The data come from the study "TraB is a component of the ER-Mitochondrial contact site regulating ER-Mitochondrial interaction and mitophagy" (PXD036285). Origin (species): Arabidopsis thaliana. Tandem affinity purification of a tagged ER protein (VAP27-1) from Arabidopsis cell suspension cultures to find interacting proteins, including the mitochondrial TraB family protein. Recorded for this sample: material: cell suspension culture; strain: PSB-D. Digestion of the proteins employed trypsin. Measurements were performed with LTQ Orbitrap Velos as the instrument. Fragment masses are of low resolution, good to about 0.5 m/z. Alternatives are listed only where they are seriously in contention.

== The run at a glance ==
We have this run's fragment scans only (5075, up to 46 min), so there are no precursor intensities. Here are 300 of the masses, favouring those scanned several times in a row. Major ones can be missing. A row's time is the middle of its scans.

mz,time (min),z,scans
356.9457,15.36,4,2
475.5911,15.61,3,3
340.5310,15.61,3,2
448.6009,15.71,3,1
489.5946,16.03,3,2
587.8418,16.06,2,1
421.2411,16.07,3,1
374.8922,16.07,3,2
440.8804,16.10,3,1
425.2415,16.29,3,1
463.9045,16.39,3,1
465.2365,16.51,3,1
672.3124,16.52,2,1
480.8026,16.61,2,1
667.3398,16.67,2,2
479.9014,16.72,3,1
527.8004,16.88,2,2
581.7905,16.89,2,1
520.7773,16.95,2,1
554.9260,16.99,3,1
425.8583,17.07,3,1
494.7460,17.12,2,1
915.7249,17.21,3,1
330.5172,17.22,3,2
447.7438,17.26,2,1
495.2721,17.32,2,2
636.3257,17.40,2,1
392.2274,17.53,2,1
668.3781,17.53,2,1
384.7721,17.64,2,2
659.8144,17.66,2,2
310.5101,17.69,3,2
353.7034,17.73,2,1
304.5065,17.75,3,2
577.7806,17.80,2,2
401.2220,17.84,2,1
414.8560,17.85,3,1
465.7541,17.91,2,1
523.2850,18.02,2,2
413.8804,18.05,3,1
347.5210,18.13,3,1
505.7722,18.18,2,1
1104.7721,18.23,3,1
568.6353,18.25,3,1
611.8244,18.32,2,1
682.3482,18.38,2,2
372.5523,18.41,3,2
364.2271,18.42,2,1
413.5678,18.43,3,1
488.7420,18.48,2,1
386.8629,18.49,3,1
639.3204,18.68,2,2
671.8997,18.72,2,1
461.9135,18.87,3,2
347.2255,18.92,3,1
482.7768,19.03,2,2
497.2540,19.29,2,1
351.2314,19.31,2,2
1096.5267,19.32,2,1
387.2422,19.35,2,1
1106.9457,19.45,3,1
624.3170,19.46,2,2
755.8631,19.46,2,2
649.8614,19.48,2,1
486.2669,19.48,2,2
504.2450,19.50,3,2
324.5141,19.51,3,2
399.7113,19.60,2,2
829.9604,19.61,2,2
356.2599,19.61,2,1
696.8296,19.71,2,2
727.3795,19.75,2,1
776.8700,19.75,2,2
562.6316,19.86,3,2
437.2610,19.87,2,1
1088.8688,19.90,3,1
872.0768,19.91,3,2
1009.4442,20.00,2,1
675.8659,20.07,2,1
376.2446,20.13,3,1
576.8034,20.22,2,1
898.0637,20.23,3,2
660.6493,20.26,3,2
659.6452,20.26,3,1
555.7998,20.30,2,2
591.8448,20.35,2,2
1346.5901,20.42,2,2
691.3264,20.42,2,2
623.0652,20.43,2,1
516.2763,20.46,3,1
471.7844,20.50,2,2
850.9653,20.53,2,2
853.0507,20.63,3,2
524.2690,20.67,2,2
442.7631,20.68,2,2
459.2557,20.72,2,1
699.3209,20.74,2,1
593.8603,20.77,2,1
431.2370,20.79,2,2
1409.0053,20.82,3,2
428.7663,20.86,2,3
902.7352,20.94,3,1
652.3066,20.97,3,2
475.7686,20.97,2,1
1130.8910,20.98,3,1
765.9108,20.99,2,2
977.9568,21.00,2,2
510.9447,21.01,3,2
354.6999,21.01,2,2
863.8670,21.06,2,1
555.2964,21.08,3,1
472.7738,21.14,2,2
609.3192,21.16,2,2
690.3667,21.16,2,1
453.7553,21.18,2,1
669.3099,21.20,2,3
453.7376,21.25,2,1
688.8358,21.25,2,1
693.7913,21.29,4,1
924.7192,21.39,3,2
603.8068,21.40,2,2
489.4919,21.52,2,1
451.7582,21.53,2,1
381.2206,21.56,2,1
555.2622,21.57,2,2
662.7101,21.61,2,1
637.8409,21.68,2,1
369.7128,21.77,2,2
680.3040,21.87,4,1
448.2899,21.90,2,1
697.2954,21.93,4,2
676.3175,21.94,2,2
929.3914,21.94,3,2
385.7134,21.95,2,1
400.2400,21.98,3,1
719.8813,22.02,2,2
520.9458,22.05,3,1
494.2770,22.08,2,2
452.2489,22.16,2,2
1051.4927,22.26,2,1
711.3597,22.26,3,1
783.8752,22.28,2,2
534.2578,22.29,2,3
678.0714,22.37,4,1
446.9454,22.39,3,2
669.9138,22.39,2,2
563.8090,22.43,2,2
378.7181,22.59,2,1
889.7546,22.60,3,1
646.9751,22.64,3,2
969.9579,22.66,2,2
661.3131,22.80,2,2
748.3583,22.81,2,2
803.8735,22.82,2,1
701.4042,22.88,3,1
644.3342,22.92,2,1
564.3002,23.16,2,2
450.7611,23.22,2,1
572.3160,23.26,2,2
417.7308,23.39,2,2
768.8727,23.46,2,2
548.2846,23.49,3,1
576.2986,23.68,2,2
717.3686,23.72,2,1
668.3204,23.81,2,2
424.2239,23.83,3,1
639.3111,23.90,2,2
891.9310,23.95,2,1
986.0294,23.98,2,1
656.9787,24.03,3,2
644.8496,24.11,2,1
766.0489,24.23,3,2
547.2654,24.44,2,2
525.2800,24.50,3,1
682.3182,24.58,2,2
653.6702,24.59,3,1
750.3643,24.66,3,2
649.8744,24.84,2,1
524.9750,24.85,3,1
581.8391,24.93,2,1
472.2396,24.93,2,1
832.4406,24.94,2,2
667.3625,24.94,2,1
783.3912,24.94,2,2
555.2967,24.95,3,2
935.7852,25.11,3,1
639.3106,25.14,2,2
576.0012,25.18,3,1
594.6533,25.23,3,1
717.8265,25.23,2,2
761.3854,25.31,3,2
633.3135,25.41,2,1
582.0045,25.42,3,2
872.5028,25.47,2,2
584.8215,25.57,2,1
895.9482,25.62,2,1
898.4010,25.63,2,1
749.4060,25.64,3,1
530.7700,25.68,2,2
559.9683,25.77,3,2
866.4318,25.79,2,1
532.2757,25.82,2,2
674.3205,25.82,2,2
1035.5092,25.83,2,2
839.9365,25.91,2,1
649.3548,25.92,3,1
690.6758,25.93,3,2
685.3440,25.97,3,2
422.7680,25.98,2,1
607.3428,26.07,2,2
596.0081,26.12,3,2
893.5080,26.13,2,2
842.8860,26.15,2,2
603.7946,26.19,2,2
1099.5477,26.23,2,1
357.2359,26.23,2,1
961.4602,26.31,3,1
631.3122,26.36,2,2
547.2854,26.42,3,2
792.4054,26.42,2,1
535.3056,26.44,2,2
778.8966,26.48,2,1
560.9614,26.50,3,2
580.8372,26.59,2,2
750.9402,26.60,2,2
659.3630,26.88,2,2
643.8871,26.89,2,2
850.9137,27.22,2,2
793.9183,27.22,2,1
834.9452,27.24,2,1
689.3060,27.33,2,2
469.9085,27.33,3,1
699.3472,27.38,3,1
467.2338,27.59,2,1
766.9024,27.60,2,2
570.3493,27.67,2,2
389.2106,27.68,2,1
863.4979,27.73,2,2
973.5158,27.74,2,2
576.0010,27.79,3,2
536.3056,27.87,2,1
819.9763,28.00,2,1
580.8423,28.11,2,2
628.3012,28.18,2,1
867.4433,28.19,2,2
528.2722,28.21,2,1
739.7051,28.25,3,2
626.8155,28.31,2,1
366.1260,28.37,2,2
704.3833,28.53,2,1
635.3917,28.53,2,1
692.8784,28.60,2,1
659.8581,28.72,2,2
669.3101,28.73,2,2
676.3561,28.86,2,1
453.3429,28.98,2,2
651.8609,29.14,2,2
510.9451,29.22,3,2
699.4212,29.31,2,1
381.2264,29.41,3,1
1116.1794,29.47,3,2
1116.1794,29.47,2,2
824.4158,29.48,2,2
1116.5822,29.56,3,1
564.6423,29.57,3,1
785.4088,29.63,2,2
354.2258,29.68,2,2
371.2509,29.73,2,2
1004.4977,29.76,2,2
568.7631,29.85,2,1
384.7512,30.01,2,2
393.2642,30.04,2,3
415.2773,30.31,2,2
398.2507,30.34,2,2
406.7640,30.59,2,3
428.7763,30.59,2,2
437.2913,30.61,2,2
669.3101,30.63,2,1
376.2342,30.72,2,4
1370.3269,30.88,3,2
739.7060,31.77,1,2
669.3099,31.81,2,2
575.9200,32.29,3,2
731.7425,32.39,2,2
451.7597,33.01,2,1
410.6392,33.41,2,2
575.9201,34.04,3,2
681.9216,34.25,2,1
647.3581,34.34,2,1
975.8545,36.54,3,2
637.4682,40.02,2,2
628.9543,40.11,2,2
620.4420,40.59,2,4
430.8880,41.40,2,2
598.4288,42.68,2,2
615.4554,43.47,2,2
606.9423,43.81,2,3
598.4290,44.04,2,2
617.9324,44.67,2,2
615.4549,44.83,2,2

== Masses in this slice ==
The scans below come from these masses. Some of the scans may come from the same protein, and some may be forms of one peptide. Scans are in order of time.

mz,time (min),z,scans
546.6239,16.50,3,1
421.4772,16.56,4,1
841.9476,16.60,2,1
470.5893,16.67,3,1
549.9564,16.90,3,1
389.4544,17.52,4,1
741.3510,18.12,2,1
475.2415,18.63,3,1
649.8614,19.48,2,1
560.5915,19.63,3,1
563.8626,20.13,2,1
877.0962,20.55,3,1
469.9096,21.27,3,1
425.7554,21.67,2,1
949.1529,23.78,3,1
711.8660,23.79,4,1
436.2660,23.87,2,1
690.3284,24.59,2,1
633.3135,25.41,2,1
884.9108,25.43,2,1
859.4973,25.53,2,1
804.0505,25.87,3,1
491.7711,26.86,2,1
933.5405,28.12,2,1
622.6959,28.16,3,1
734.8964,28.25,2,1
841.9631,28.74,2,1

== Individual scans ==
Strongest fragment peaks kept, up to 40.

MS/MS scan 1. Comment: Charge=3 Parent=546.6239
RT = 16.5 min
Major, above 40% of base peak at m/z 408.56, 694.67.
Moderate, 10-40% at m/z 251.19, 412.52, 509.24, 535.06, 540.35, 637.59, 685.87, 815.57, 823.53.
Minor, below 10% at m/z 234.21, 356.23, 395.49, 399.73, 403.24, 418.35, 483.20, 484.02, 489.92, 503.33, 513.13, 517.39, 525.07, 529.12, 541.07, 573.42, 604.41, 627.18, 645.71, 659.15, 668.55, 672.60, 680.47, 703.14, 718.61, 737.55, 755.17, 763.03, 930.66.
Peak annotations: 234.21 y2 | 418.35 y4 | 517.39 y5 | 604.41 y6 | 718.61 y7 | 815.57 y8 | 408.56 y8++ | 930.66 y9 | 637.59 y12++ | 694.67 y13++ | 763.03 y14++ | 509.24 y14+++ | 251.19 b2 | 823.53 b7 | 412.52 b7++ | 703.14 b13++ | 403.24 b7-H2O++ | 680.47 a6
Plausible peptides:
  LHNSKQDPNSVLASK | 99%
Source protein: Ypt/Rab-GAP domain of gyp1p superfamily protein (At2g39280, F4IUX9)

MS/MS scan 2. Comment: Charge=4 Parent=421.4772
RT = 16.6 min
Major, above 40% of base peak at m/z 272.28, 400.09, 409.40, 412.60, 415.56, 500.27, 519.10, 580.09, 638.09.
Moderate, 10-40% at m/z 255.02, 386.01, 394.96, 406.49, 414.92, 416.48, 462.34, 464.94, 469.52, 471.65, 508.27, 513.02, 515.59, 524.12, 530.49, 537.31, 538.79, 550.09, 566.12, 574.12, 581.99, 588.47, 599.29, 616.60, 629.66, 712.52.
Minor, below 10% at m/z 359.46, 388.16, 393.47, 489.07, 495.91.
Peak annotations: 272.28 y2 | 409.40 y3 | 508.27 y4 | 489.07 y9++ | 616.60 y11++ | 464.94 y12+++ | 519.10 y13+++ | 538.79 b9++ | 359.46 b9+++ | 588.47 b10++ | 638.09 b11++ | 471.65 b12+++
Plausible peptides:
  KYC[Carbamidomethyl]VRPNTGVVHPR | 99%
Source protein: Vesicle-associated protein 1-2 (PVA12, Q9SHC8)

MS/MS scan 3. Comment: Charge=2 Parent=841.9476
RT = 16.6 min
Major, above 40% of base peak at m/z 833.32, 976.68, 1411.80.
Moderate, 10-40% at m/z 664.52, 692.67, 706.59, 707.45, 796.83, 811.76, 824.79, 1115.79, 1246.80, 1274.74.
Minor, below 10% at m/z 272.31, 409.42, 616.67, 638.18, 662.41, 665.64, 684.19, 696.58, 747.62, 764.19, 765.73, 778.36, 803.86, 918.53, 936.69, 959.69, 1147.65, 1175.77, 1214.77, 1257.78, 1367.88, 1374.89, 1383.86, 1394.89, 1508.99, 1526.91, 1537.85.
Same neutral mass as scan 2, in a different charge state and at about the same time. Recurring here: that scan's b11++, y2, y3 and y11++.
Peak annotations: 272.31 y2 | 409.42 y3 | 664.52 y6 | 765.73 y7 | 976.68 y9 | 616.67 y11++ | 696.58 y12++ | 707.45 b5 | 918.53 b7 | 1175.77 b10 | 1274.74 b11 | 638.18 b11++ | 1411.80 b12 | 706.59 b12++ | 1508.99 b13 | 747.62 y7-H2O | 959.69 y9-NH3 | 1115.79 y10-NH3 | 1214.77 y11-NH3 | 1374.89 y12-NH3 | 1537.85 y13-NH3 | 1257.78 b11-NH3 | 1394.89 b12-NH3 | 1147.65 a10 | 1246.80 a11 | 1383.86 a12 | 833.32 precursor-H2O++ | 665.64 y6 13C
Plausible peptides:
  KYC[Carbamidomethyl]VRPNTGVVHPR | 99%
Source protein: Vesicle-associated protein 1-2 (PVA12, Q9SHC8)

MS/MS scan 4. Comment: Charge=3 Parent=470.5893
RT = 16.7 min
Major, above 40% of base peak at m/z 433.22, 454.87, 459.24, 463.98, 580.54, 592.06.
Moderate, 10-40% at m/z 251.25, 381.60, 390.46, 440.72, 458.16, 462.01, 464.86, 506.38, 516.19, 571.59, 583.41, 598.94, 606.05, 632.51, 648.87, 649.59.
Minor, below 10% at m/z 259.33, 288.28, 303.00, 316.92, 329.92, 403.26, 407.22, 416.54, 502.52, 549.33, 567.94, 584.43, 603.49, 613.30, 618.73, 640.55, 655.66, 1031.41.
Peak annotations: 407.22 y3 | 506.38 y4 | 1031.41 y9 | 516.19 y9++ | 580.54 y10++ | 648.87 y11++ | 433.22 y11+++ | 251.25 b2 | 502.52 b9++ | 567.94 b10++ | 632.51 b11++ | 458.16 b4-H2O
Plausible peptides:
  LHKPINNSVMEK | 99%
Source protein: Uncharacterized protein At5g12430 (Q94CJ9)

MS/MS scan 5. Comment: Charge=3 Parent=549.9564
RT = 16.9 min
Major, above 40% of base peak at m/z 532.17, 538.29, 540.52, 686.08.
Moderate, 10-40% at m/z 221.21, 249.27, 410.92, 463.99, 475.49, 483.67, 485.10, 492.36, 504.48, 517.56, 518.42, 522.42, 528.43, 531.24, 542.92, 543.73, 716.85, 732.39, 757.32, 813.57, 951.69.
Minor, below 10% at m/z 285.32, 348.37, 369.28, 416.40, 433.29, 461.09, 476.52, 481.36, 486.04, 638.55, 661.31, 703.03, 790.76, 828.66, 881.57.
Peak annotations: 686.08 y6 | 757.32 y7 | 828.66 y8 | 483.67 y9++ | 369.28 b4 | 410.92 b9++ | 517.56 b12++
Plausible peptides:
  SGHSSGAVHAAAVQIQK | 90%
Source protein: Calmodulin-binding transcription activator 2 (CAMTA2, Q6NPP4)

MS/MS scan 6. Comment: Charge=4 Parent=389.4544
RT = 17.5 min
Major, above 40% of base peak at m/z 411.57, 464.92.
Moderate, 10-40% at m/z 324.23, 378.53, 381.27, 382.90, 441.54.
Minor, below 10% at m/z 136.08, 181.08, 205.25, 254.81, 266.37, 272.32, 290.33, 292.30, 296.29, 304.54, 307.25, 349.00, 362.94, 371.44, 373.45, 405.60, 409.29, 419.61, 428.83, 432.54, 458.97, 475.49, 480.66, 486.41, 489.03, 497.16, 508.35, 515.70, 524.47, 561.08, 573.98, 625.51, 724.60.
Compared with scan 2, the neutral mass is about 128.09 Da lighter. Recurring here: that scan's y2, y3, y4, y9++ and y12+++. Moved by the same mass, divided by the ion's charge: that scan's b10++ to 524.47 (b9++ here), b11++ to 573.98 (b10++ here), b12+++ to 428.83 (b11+++ here).
Peak annotations: 272.32 y2 | 409.29 y3 | 205.25 y3++ | 508.35 y4 | 254.81 y4++ | 489.03 y9++ | 378.53 y10+++ | 411.57 y11+++ | 464.92 y12+++ | 324.23 b2 | 524.47 b9++ | 573.98 b10++ | 428.83 b11+++
Plausible peptides:
  YC[Carbamidomethyl]VRPNTGVVHPR | 99%
Source protein: Vesicle-associated protein 1-2 (PVA12, Q9SHC8)

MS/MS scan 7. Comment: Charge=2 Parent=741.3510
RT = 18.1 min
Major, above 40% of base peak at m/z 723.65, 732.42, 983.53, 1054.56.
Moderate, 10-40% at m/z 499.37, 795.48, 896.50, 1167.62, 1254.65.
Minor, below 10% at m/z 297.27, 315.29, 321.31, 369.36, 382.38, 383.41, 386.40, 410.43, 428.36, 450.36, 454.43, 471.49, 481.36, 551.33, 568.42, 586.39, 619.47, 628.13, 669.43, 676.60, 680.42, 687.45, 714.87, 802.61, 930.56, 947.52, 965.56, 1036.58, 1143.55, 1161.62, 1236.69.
Peak annotations: 321.31 y3 | 450.36 y4 | 551.33 y5 | 680.42 y6 | 795.48 y7 | 896.50 y8 | 983.53 y9 | 1054.56 y10 | 1167.62 y11 | 1254.65 y12 | 628.13 y12++ | 315.29 b3 | 428.36 b4 | 499.37 b5 | 586.39 b6 | 687.45 b7 | 802.61 b8 | 1161.62 b11 | 965.56 y9-H2O | 1036.58 y10-H2O | 1236.69 y12-H2O | 297.27 b3-H2O | 410.43 b4-H2O | 481.36 b5-H2O | 568.42 b6-H2O | 669.43 b7-H2O | 1143.55 b11-H2O | 471.49 a5 | 732.42 precursor-H2O++
Plausible peptides:
  LNSLASTDETESSK | 99%
Source protein: Ypt/Rab-GAP domain of gyp1p superfamily protein (At2g39280, F4IUX9)

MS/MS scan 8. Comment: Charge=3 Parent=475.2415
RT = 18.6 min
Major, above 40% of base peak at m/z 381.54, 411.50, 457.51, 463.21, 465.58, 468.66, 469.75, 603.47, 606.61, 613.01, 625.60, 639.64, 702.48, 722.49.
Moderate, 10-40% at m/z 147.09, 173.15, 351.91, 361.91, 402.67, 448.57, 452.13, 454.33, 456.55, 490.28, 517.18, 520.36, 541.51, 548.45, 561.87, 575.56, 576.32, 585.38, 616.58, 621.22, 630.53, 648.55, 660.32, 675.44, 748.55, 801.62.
Peak annotations: 621.22 y5 | 722.49 y6 | 361.91 y6++ | 411.50 y7++ | 625.60 y11++ | 490.28 b5 | 702.48 b7 | 351.91 b7++ | 575.56 b11++ | 639.64 b12++ | 616.58 y11-H2O++ | 585.38 b6-H2O | 630.53 b12-H2O++ | 147.09 y1 or a2 | 603.47 b6 or y5-H2O
Plausible peptides:
  SSSEVLVTM[Oxidation]QAQK | 99%
Source protein: Vesicle-associated protein 1-2 (PVA12, Q9SHC8)

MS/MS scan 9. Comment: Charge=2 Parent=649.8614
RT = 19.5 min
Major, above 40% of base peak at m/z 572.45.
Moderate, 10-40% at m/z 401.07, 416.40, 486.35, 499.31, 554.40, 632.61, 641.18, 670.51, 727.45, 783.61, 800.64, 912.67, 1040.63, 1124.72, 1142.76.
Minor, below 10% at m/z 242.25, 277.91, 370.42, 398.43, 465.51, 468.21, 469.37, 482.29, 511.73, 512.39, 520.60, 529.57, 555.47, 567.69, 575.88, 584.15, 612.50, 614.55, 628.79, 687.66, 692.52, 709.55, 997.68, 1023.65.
Peak annotations: 572.45 y4 | 800.64 y6 | 401.07 y6++ | 465.51 y7++ | 529.57 y8++ | 242.25 b2 | 370.42 b3 | 499.31 b4 | 612.50 b5 | 727.45 b6 | 1124.72 b9 | 554.40 y4-H2O | 670.51 y5-NH3 | 783.61 y6-NH3 | 912.67 y7-NH3 | 1040.63 y8-NH3 | 482.29 b4-NH3 | 709.55 b6-H2O | 641.18 precursor-H2O++
Plausible peptides:
  LQQELDQLRR | 99%
Source protein: Vesicle-associated protein 1-2 (PVA12, Q9SHC8)

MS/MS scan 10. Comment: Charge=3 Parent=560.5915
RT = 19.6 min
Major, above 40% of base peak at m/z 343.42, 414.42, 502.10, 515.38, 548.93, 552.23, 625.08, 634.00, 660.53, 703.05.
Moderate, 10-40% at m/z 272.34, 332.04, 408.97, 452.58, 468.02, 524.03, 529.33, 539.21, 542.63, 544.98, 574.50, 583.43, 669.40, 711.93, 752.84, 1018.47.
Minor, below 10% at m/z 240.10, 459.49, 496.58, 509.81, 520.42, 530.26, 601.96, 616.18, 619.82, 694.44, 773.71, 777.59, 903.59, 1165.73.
Peak annotations: 272.34 y2 | 343.42 y3 | 414.42 y4 | 515.38 y5 | 332.04 y6++ | 777.59 y7 | 711.93 y14++ | 408.97 b9++ | 903.59 b10 | 452.58 b10++ | 1018.47 b11 | 509.81 b11++ | 1165.73 b12 | 583.43 b12++ | 634.00 b13++ | 669.40 b14++ | 459.49 y9-H2O++ | 544.98 y11-H2O++ | 601.96 y12-H2O++ | 703.05 y14-H2O++ | 240.10 b3-H2O | 625.08 b13-H2O++ | 660.53 b14-H2O++ | 574.50 b6 or b12-H2O++
Plausible peptides:
  ASVSDNGNASDFTAAPR | 99%
Source protein: Vesicle-associated protein 1-2 (PVA12, Q9SHC8)

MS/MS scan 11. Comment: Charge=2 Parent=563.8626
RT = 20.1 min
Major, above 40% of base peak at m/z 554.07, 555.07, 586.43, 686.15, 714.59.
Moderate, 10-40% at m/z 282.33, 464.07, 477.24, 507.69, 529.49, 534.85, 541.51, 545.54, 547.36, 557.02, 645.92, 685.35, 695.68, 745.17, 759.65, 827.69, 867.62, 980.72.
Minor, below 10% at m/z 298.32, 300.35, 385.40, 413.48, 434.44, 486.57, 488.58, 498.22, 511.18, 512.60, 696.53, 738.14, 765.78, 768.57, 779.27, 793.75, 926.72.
Peak annotations: 586.43 y5 | 714.59 y6 | 827.69 y7 | 926.72 y8 | 464.07 y8++ | 507.69 y9++ | 300.35 b3 | 413.48 b4 | 541.51 b5 | 867.62 b8 | 434.44 b8++ | 980.72 b9 | 282.33 b3-H2O | 385.40 a4 | 555.07 precursor-H2O++
Plausible peptides:
  LSVLKPQTLK | 99%
Source protein: TraB family protein (AXX17_At1g04680, A0A178W1Q7)

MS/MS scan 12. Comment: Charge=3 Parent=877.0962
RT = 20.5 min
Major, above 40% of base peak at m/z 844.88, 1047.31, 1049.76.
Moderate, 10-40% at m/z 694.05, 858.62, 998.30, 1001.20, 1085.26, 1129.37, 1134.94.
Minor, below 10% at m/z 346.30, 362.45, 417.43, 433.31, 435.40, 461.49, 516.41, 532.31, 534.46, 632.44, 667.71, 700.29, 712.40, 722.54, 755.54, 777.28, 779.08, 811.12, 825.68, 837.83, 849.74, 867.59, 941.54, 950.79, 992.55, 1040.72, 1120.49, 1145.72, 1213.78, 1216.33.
Peak annotations: 632.44 y6 | 694.05 y13++ | 1001.20 y18++ | 1049.76 y19++ | 1085.26 y20++ | 1134.94 y21++ | 1216.33 y22++ | 811.12 y22+++ | 532.31 b5 | 1145.72 b11-H3PO4 | 950.79 b18-H3PO4++ | 844.88 precursor-H3PO4+++
Plausible peptides:
  VVYVAPPRPPS[Phospho]PVREGSEEGSSPR | 55%
  VVYVAPPRPPSPVREGSEEGSS[Phospho]PR | 20%
  VVYVAPPRPPSPVREGSEEGS[Phospho]SPR | 5%
  something else | 20%
Source protein: Vesicle-associated protein 1-2 (PVA12, Q9SHC8), if the peptide is right

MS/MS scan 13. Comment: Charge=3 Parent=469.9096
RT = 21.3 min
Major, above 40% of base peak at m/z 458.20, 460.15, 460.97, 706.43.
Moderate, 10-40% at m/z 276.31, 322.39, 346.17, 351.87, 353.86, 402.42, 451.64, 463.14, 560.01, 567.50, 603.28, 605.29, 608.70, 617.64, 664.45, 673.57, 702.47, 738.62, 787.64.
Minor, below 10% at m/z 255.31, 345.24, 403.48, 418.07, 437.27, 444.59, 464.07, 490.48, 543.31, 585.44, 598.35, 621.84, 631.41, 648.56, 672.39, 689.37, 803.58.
Against scan 8, this peptide measures about 16.00 Da lighter. The peaks in common include scan 8's b7 and b7++. Moved by the same mass, divided by the ion's charge: that scan's b11++ to 567.50, b12++ to 631.41, y5 to 605.29, y6 to 706.43, y6++ to 353.86.
Peak annotations: 346.17 y3 | 605.29 y5 | 706.43 y6 | 353.86 y6++ | 460.15 y8++ | 617.64 y11++ | 603.28 b6 | 702.47 b7 | 351.87 b7++ | 402.42 b8++ | 567.50 b11++ | 631.41 b12++
Plausible peptides:
  SSSEVLVTMQAQK | 99%
Source protein: Vesicle-associated protein 1-2 (PVA12, Q9SHC8)

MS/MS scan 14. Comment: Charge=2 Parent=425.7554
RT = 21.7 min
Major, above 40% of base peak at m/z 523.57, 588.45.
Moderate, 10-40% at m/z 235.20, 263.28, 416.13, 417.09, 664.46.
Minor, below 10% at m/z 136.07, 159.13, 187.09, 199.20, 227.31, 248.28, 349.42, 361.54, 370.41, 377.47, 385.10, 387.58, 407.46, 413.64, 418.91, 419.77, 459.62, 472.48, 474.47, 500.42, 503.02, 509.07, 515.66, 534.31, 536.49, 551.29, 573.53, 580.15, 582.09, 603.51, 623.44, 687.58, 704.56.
Peak annotations: 248.28 y2 | 361.54 y3 | 474.47 y4 | 588.45 y5 | 687.58 y6 | 263.28 b2 | 377.47 b3 | 603.51 b5 | 704.56 b6 | 472.48 b4-H2O | 235.20 a2 | 349.42 a3 | 417.09 precursor-H2O++
Plausible peptides:
  YVNILTK | 99%
Source protein: Uncharacterized protein At5g12430 (Q94CJ9)

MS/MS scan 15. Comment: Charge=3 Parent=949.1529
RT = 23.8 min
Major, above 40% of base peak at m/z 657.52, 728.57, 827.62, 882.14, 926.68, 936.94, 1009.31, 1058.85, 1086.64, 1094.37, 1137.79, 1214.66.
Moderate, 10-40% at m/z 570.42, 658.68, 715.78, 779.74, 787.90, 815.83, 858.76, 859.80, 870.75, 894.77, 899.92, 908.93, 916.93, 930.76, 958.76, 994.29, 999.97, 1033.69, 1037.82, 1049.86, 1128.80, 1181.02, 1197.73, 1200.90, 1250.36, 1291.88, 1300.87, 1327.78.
Peak annotations: 570.42 y6 | 657.52 y7 | 728.57 y8 | 827.62 y9 | 926.68 y10 | 1086.64 y11 | 1327.78 y13 | 858.76 y16++ | 1181.02 y21++ | 787.90 y21+++ | 882.14 y24+++ | 815.83 b14++ | 1009.31 b17++ | 1058.85 b18++ | 1094.37 b19++ | 1137.79 b20++ | 1250.36 b23++ | 1300.87 b24++ | 1197.73 y12-NH3 | 870.75 b15-H2O++ | 1049.86 b18-H2O++ | 1291.88 b24-H2O++ | 1128.80 b20-H2O++ or b10 | 1214.66 y12 or b22++ | 658.68 y7 13C
Plausible peptides:
  EAPADLQC[Carbamidomethyl]KDKFLLQC[Carbamidomethyl]VVASPGATPK with an M+2 precursor | 90%
Source protein: Vesicle-associated protein 1-2 (PVA12, Q9SHC8)

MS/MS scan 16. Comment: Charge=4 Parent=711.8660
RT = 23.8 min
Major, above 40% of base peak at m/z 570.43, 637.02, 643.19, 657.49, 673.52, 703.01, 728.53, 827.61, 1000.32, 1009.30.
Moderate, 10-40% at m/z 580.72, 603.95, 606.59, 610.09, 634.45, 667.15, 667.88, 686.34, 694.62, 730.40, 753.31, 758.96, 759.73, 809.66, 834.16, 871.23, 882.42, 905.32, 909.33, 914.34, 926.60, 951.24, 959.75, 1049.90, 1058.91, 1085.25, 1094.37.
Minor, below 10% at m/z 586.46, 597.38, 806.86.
Peak annotations: 570.43 y6 | 657.49 y7 | 728.53 y8 | 827.61 y9 | 926.60 y10 | 597.38 b6 | 959.75 b16++ | 1009.30 b17++ | 1058.91 b18++ | 1094.37 b19++ | 834.16 b23+++ | 809.66 y9-H2O | 1085.25 b19-H2O++ | 758.96 b13++ or b20+++
Plausible peptides:
  EAPADLQC[Carbamidomethyl]KDKFLLQC[Carbamidomethyl]VVASPGATPK with an M+1 precursor | 90%
Source protein: Vesicle-associated protein 1-2 (PVA12, Q9SHC8)

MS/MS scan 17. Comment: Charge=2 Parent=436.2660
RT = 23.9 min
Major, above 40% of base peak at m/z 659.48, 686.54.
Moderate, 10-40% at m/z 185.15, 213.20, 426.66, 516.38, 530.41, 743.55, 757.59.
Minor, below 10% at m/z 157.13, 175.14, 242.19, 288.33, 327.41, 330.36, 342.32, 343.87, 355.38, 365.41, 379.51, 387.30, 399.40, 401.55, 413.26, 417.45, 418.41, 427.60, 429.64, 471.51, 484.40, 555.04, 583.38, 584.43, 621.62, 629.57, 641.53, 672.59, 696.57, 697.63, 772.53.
Peak annotations: 175.14 y1 | 288.33 y2 | 401.55 y3 | 530.41 y4 | 659.48 y5 | 772.53 y6 | 213.20 b2 | 342.32 b3 | 584.43 b5 | 697.63 b6 | 157.13 y1-H2O | 185.15 a2
Plausible peptides:
  VLEELLR | 98%
Source protein: Ypt/Rab-GAP domain of gyp1p superfamily protein (At2g39280, F4IUX9)

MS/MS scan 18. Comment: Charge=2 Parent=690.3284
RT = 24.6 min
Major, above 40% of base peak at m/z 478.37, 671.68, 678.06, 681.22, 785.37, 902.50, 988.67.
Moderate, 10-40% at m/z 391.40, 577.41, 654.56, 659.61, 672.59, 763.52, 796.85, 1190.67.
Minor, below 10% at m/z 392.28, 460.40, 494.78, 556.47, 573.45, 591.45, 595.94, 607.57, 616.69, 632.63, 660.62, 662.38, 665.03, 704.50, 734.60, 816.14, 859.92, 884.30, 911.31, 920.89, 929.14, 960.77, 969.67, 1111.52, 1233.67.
Peak annotations: 391.40 y3 | 478.37 y4 | 577.41 y5 | 763.52 y7 | 988.67 y9 | 494.78 y9++ | 1190.67 y11 | 595.94 y11++ | 704.50 b6 | 902.50 b8 | 1233.67 b11 | 460.40 y4-H2O | 785.37 b7-H2O | 681.22 precursor-H2O++
Plausible peptides:
  [Acetyl]-M[Oxidation]DSPQSVVSPFK | 99%
Source protein: C2 domain-containing protein (Q9FJ58)

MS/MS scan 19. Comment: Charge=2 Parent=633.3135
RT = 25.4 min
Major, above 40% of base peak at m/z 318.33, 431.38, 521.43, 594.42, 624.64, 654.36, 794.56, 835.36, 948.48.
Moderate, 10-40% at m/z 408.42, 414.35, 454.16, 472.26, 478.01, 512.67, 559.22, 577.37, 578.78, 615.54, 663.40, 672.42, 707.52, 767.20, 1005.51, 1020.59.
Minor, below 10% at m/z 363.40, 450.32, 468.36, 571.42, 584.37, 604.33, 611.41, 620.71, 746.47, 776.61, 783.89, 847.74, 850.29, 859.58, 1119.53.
Peak annotations: 318.33 y3 | 431.38 y4 | 594.42 y5 | 707.52 y6 | 794.56 y7 | 478.01 y8++ | 521.43 y9++ | 472.26 b4 | 559.22 b5 | 672.42 b6 | 835.36 b7 | 948.48 b8 | 1005.51 b9 | 1119.53 b10 | 414.35 y4-NH3 | 577.37 y5-NH3 | 776.61 y7-H2O | 454.16 b4-H2O | 654.36 b6-H2O | 624.64 precursor-H2O++
Plausible peptides:
  [Gln->pyro-Glu]-QISC[Carbamidomethyl]SLYLGNK | 99%
Source protein: Vesicle-associated protein 1-2 (PVA12, Q9SHC8)

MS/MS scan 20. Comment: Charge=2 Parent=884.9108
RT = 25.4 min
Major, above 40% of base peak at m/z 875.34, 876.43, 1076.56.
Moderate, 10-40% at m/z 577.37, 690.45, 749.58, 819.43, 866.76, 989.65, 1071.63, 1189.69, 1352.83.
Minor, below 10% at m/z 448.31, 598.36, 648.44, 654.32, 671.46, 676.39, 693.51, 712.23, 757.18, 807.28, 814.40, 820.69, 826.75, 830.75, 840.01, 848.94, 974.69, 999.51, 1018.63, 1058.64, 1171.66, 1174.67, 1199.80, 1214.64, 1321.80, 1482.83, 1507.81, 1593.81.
Peak annotations: 448.31 y4 | 577.37 y5 | 690.45 y6 | 819.43 y7 | 989.65 y9 | 1076.56 y10 | 1189.69 y11 | 1352.83 y12 | 757.18 y13++ | 693.51 b6 | 1321.80 b12 | 1507.81 b14 | 1058.64 y10-H2O | 1171.66 y11-H2O | 676.39 b6-NH3 | 1174.67 b11-H2O
Plausible peptides:
  AANC[Carbamidomethyl]YLSLGEIEDASR | 99%
Source protein: Uncharacterized protein At5g12430 (Q94CJ9)

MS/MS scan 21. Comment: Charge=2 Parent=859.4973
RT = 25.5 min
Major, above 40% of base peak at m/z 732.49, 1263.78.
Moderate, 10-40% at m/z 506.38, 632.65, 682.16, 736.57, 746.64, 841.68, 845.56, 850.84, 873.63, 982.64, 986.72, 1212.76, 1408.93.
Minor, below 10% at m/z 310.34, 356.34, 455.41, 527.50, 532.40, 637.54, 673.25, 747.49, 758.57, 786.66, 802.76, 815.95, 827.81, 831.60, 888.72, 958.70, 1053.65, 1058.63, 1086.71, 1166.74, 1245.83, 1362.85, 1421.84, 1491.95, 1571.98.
Peak annotations: 310.34 y2 | 506.38 y4 | 732.49 y6 | 845.56 y7 | 982.64 y8 | 1053.65 y9 | 527.50 y9++ | 1166.74 y10 | 1263.78 y11 | 632.65 y11++ | 1362.85 y12 | 682.16 y12++ | 1491.95 y13 | 746.64 y13++ | 356.34 b3 | 455.41 b4 | 736.57 b7 | 873.63 b8 | 986.72 b9 | 1212.76 b11 | 1408.93 b13 | 1571.98 b14 | 786.66 b14++ | 1245.83 y11-H2O | 637.54 a6 | 958.70 a9 | 850.84 precursor-H2O++
Plausible peptides:
  LIEVPLAHIPEPVYK | 99%
Source protein: At1g70770 (F15H11.2, Q9S791)

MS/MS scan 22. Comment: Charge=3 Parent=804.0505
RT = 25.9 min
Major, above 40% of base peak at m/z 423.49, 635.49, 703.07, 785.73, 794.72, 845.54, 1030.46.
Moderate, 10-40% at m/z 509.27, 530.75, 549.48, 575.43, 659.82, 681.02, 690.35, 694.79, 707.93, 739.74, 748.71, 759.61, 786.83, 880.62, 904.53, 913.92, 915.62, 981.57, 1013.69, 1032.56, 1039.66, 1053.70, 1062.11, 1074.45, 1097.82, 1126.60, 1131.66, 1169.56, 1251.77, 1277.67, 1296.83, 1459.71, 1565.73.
Peak annotations: 635.49 y5 | 845.54 y7 | 423.49 y7++ | 913.92 y16++ | 1013.69 y18++ | 1062.11 y19++ | 1097.82 y20++ | 1074.45 b10 | 1565.73 b15 | 748.71 y6 or y13++
Plausible peptides:
  ESAPSLDTIC[Carbamidomethyl]LYGGTPIGQQM[Oxidation]R | 90%
Source protein: DEAD-box ATP-dependent RNA helicase 53, mitochondrial (RH53, Q9LUW5) (or a close relative)

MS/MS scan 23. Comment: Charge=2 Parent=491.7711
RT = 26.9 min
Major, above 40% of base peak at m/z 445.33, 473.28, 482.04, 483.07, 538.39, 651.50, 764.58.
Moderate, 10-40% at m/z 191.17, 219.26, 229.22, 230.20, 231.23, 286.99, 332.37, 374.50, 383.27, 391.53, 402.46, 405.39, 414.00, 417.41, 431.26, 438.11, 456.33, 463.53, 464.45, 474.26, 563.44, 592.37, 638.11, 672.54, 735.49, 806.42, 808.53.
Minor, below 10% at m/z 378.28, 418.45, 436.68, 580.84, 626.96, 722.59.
Peak annotations: 538.39 y4 | 651.50 y5 | 764.58 y6 | 219.26 b2 | 332.37 b3 | 445.33 b4 | 592.37 b5 | 808.53 b7 | 191.17 a2 | 417.41 a4
Plausible peptides:
  FALLFESR | 99%
Source protein: Aberrant root formation protein 4 (ALF4, Q84VX3)

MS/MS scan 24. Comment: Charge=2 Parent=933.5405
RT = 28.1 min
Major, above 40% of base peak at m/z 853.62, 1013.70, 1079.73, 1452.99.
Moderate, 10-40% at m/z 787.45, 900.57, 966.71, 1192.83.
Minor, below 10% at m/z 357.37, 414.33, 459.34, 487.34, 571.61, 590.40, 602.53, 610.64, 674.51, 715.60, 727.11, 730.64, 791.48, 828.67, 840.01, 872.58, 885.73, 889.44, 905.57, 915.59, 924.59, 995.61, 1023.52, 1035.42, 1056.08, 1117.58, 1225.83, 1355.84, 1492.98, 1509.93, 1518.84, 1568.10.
Peak annotations: 357.37 y3 | 571.61 y5 | 853.62 y8 | 966.71 y9 | 1079.73 y10 | 1192.83 y11 | 1355.84 y12 | 1452.99 y13 | 727.11 y13++ | 1568.10 y14 | 414.33 b4 | 674.51 b6 | 787.45 b7 | 900.57 b8 | 1013.70 b9 | 1509.93 b14 | 995.61 b9-H2O | 872.58 a8 | 924.59 precursor-H2O++
Plausible peptides:
  LGQDPYILIPNATLPLK | 99%
Source protein: Uncharacterized protein At5g12430 (Q94CJ9)

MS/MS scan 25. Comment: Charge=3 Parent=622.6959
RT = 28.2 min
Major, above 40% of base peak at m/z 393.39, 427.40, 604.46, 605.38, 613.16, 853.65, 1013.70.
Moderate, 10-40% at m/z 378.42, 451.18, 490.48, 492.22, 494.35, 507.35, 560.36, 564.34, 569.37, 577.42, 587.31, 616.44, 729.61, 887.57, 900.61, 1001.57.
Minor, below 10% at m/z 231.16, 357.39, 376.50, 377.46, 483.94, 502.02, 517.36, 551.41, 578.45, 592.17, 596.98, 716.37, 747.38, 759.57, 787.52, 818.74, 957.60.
The same neutral mass as scan 24, in a different charge state and at about the same time. The peaks in common include scan 24's b7, b8, b9, y3 and y8.
Peak annotations: 357.39 y3 | 853.65 y8 | 427.40 y8++ | 483.94 y9++ | 596.98 y11++ | 787.52 b7 | 900.61 b8 | 451.18 b8++ | 1013.70 b9 | 507.35 b9++ | 613.16 b11++ | 494.35 b5-NH3 | 759.57 a7
Plausible peptides:
  LGQDPYILIPNATLPLK | 90%
Source protein: Uncharacterized protein At5g12430 (Q94CJ9)

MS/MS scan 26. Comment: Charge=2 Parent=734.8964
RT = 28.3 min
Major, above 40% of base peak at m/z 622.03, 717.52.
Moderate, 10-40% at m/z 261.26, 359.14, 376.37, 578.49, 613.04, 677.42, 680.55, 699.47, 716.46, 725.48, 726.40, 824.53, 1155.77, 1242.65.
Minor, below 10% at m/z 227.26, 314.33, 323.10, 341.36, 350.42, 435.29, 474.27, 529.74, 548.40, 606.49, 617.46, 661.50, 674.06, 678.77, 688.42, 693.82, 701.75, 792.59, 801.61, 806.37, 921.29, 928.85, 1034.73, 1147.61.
Peak annotations: 435.29 y3 | 548.40 y4 | 677.42 y5 | 824.53 y6 | 529.74 y8++ | 1155.77 y9 | 578.49 y9++ | 1242.65 y10 | 622.03 y10++ | 678.77 y11++ | 227.26 b2 | 314.33 b3 | 792.59 b7 | 1034.73 b9 | 1147.61 b10 | 806.37 y6-H2O | 613.04 y10-H2O++ | 617.46 a6
Plausible peptides:
  LISPYAFELLM[Oxidation]R | 99%
Source protein: a variant or close relative of At1g70770 (F15H11.2, Q9S791)

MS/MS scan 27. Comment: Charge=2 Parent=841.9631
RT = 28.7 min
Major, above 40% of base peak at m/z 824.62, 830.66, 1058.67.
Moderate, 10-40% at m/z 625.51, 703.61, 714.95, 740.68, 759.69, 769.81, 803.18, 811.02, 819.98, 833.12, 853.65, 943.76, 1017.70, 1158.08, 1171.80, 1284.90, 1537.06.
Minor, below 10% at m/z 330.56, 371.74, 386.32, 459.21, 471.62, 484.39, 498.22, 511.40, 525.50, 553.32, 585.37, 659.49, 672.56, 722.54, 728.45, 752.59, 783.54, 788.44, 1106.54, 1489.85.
Peak annotations: 830.66 y7 | 943.76 y8 | 1058.67 y9 | 1171.80 y10 | 1284.90 y11 | 625.51 b6 | 740.68 b7 | 853.65 b8 | 1537.06 b14 | 386.32 y3-H2O | 783.54 y14-H2O++ | 722.54 b7-H2O | 484.39 a5 | 833.12 precursor-H2O++
Plausible peptides:
  VGLELLDLPSEIQEK | 90%
Source protein: Partner of SLD five 1 (PSF1, A0A1P8AW53)

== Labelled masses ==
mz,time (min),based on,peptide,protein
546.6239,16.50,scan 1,LHNSKQDPNSVLASK,Ypt/Rab-GAP domain of gyp1p superfamily protein (F4IUX9)
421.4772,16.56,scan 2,KYC[Carbamidomethyl]VRPNTGVVHPR,PVA12
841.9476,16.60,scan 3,KYC[Carbamidomethyl]VRPNTGVVHPR,PVA12
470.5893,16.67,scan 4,LHKPINNSVMEK,Uncharacterized protein At5g12430 (Q94CJ9)
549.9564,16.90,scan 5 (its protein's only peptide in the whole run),SGHSSGAVHAAAVQIQK,CAMTA2 (rests on one peptide)
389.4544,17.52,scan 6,YC[Carbamidomethyl]VRPNTGVVHPR,PVA12
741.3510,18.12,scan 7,LNSLASTDETESSK,Ypt/Rab-GAP domain of gyp1p superfamily protein (F4IUX9)
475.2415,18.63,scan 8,SSSEVLVTM[Oxidation]QAQK,PVA12
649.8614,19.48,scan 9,LQQELDQLRR,PVA12
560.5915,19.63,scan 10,ASVSDNGNASDFTAAPR,PVA12
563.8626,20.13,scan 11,LSVLKPQTLK,TraB family protein (A0A178W1Q7)
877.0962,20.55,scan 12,VVYVAPPRPPS[Phospho]PVREGSEEGSSPR (uncertain),"PVA12, if the peptide is right"
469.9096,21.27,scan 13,SSSEVLVTMQAQK,PVA12
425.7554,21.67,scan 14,YVNILTK,Uncharacterized protein At5g12430 (Q94CJ9)
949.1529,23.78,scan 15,EAPADLQC[Carbamidomethyl]KDKFLLQC[Carbamidomethyl]VVASPGATPK with an M+2 precursor,PVA12
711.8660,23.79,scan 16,EAPADLQC[Carbamidomethyl]KDKFLLQC[Carbamidomethyl]VVASPGATPK with an M+1 precursor,PVA12
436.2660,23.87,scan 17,VLEELLR,Ypt/Rab-GAP domain of gyp1p superfamily protein (F4IUX9)
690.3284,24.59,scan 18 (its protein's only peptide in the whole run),[Acetyl]-M[Oxidation]DSPQSVVSPFK,C2 domain-containing protein (Q9FJ58) (rests on one peptide)
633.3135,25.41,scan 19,[Gln->pyro-Glu]-QISC[Carbamidomethyl]SLYLGNK,PVA12
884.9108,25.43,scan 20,AANC[Carbamidomethyl]YLSLGEIEDASR,Uncharacterized protein At5g12430 (Q94CJ9)
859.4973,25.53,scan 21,LIEVPLAHIPEPVYK,F15H11.2
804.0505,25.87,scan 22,ESAPSLDTIC[Carbamidomethyl]LYGGTPIGQQM[Oxidation]R,RH53 (or a close relative)
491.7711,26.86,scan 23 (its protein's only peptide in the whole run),FALLFESR,ALF4 (rests on one peptide)
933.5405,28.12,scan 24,LGQDPYILIPNATLPLK,Uncharacterized protein At5g12430 (Q94CJ9)
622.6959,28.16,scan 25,LGQDPYILIPNATLPLK,Uncharacterized protein At5g12430 (Q94CJ9)
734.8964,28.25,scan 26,LISPYAFELLM[Oxidation]R,a variant or close relative of F15H11.2
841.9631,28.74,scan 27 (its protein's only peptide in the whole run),VGLELLDLPSEIQEK,PSF1 (rests on one peptide)

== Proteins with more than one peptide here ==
- Scans 1, 7 and 17: 3 peptides of Ypt/Rab-GAP domain of gyp1p superfamily protein (At2g39280, F4IUX9). These scans cover residues 187-200, 412-418 and 564-578 of its 772 residues.
- Scans 2, 3, 6, 8, 9, 10, 13, 15, 16 and 19: 7 peptides of Vesicle-associated protein 1-2 (PVA12, Q9SHC8). These scans cover residues 22-32, 48-100, 146-162 and 198-207 of its 239 residues. Scan 12 may belong here too.
- Scans 4, 14, 20, 24 and 25: 4 peptides of Uncharacterized protein At5g12430 (Q94CJ9). These scans cover residues 538-554, 582-593, 692-707 and 999-1005 of its 1187 residues.
- Scans 21 and 26: 2 peptides of At1g70770 (F15H11.2, Q9S791) or of its close relatives.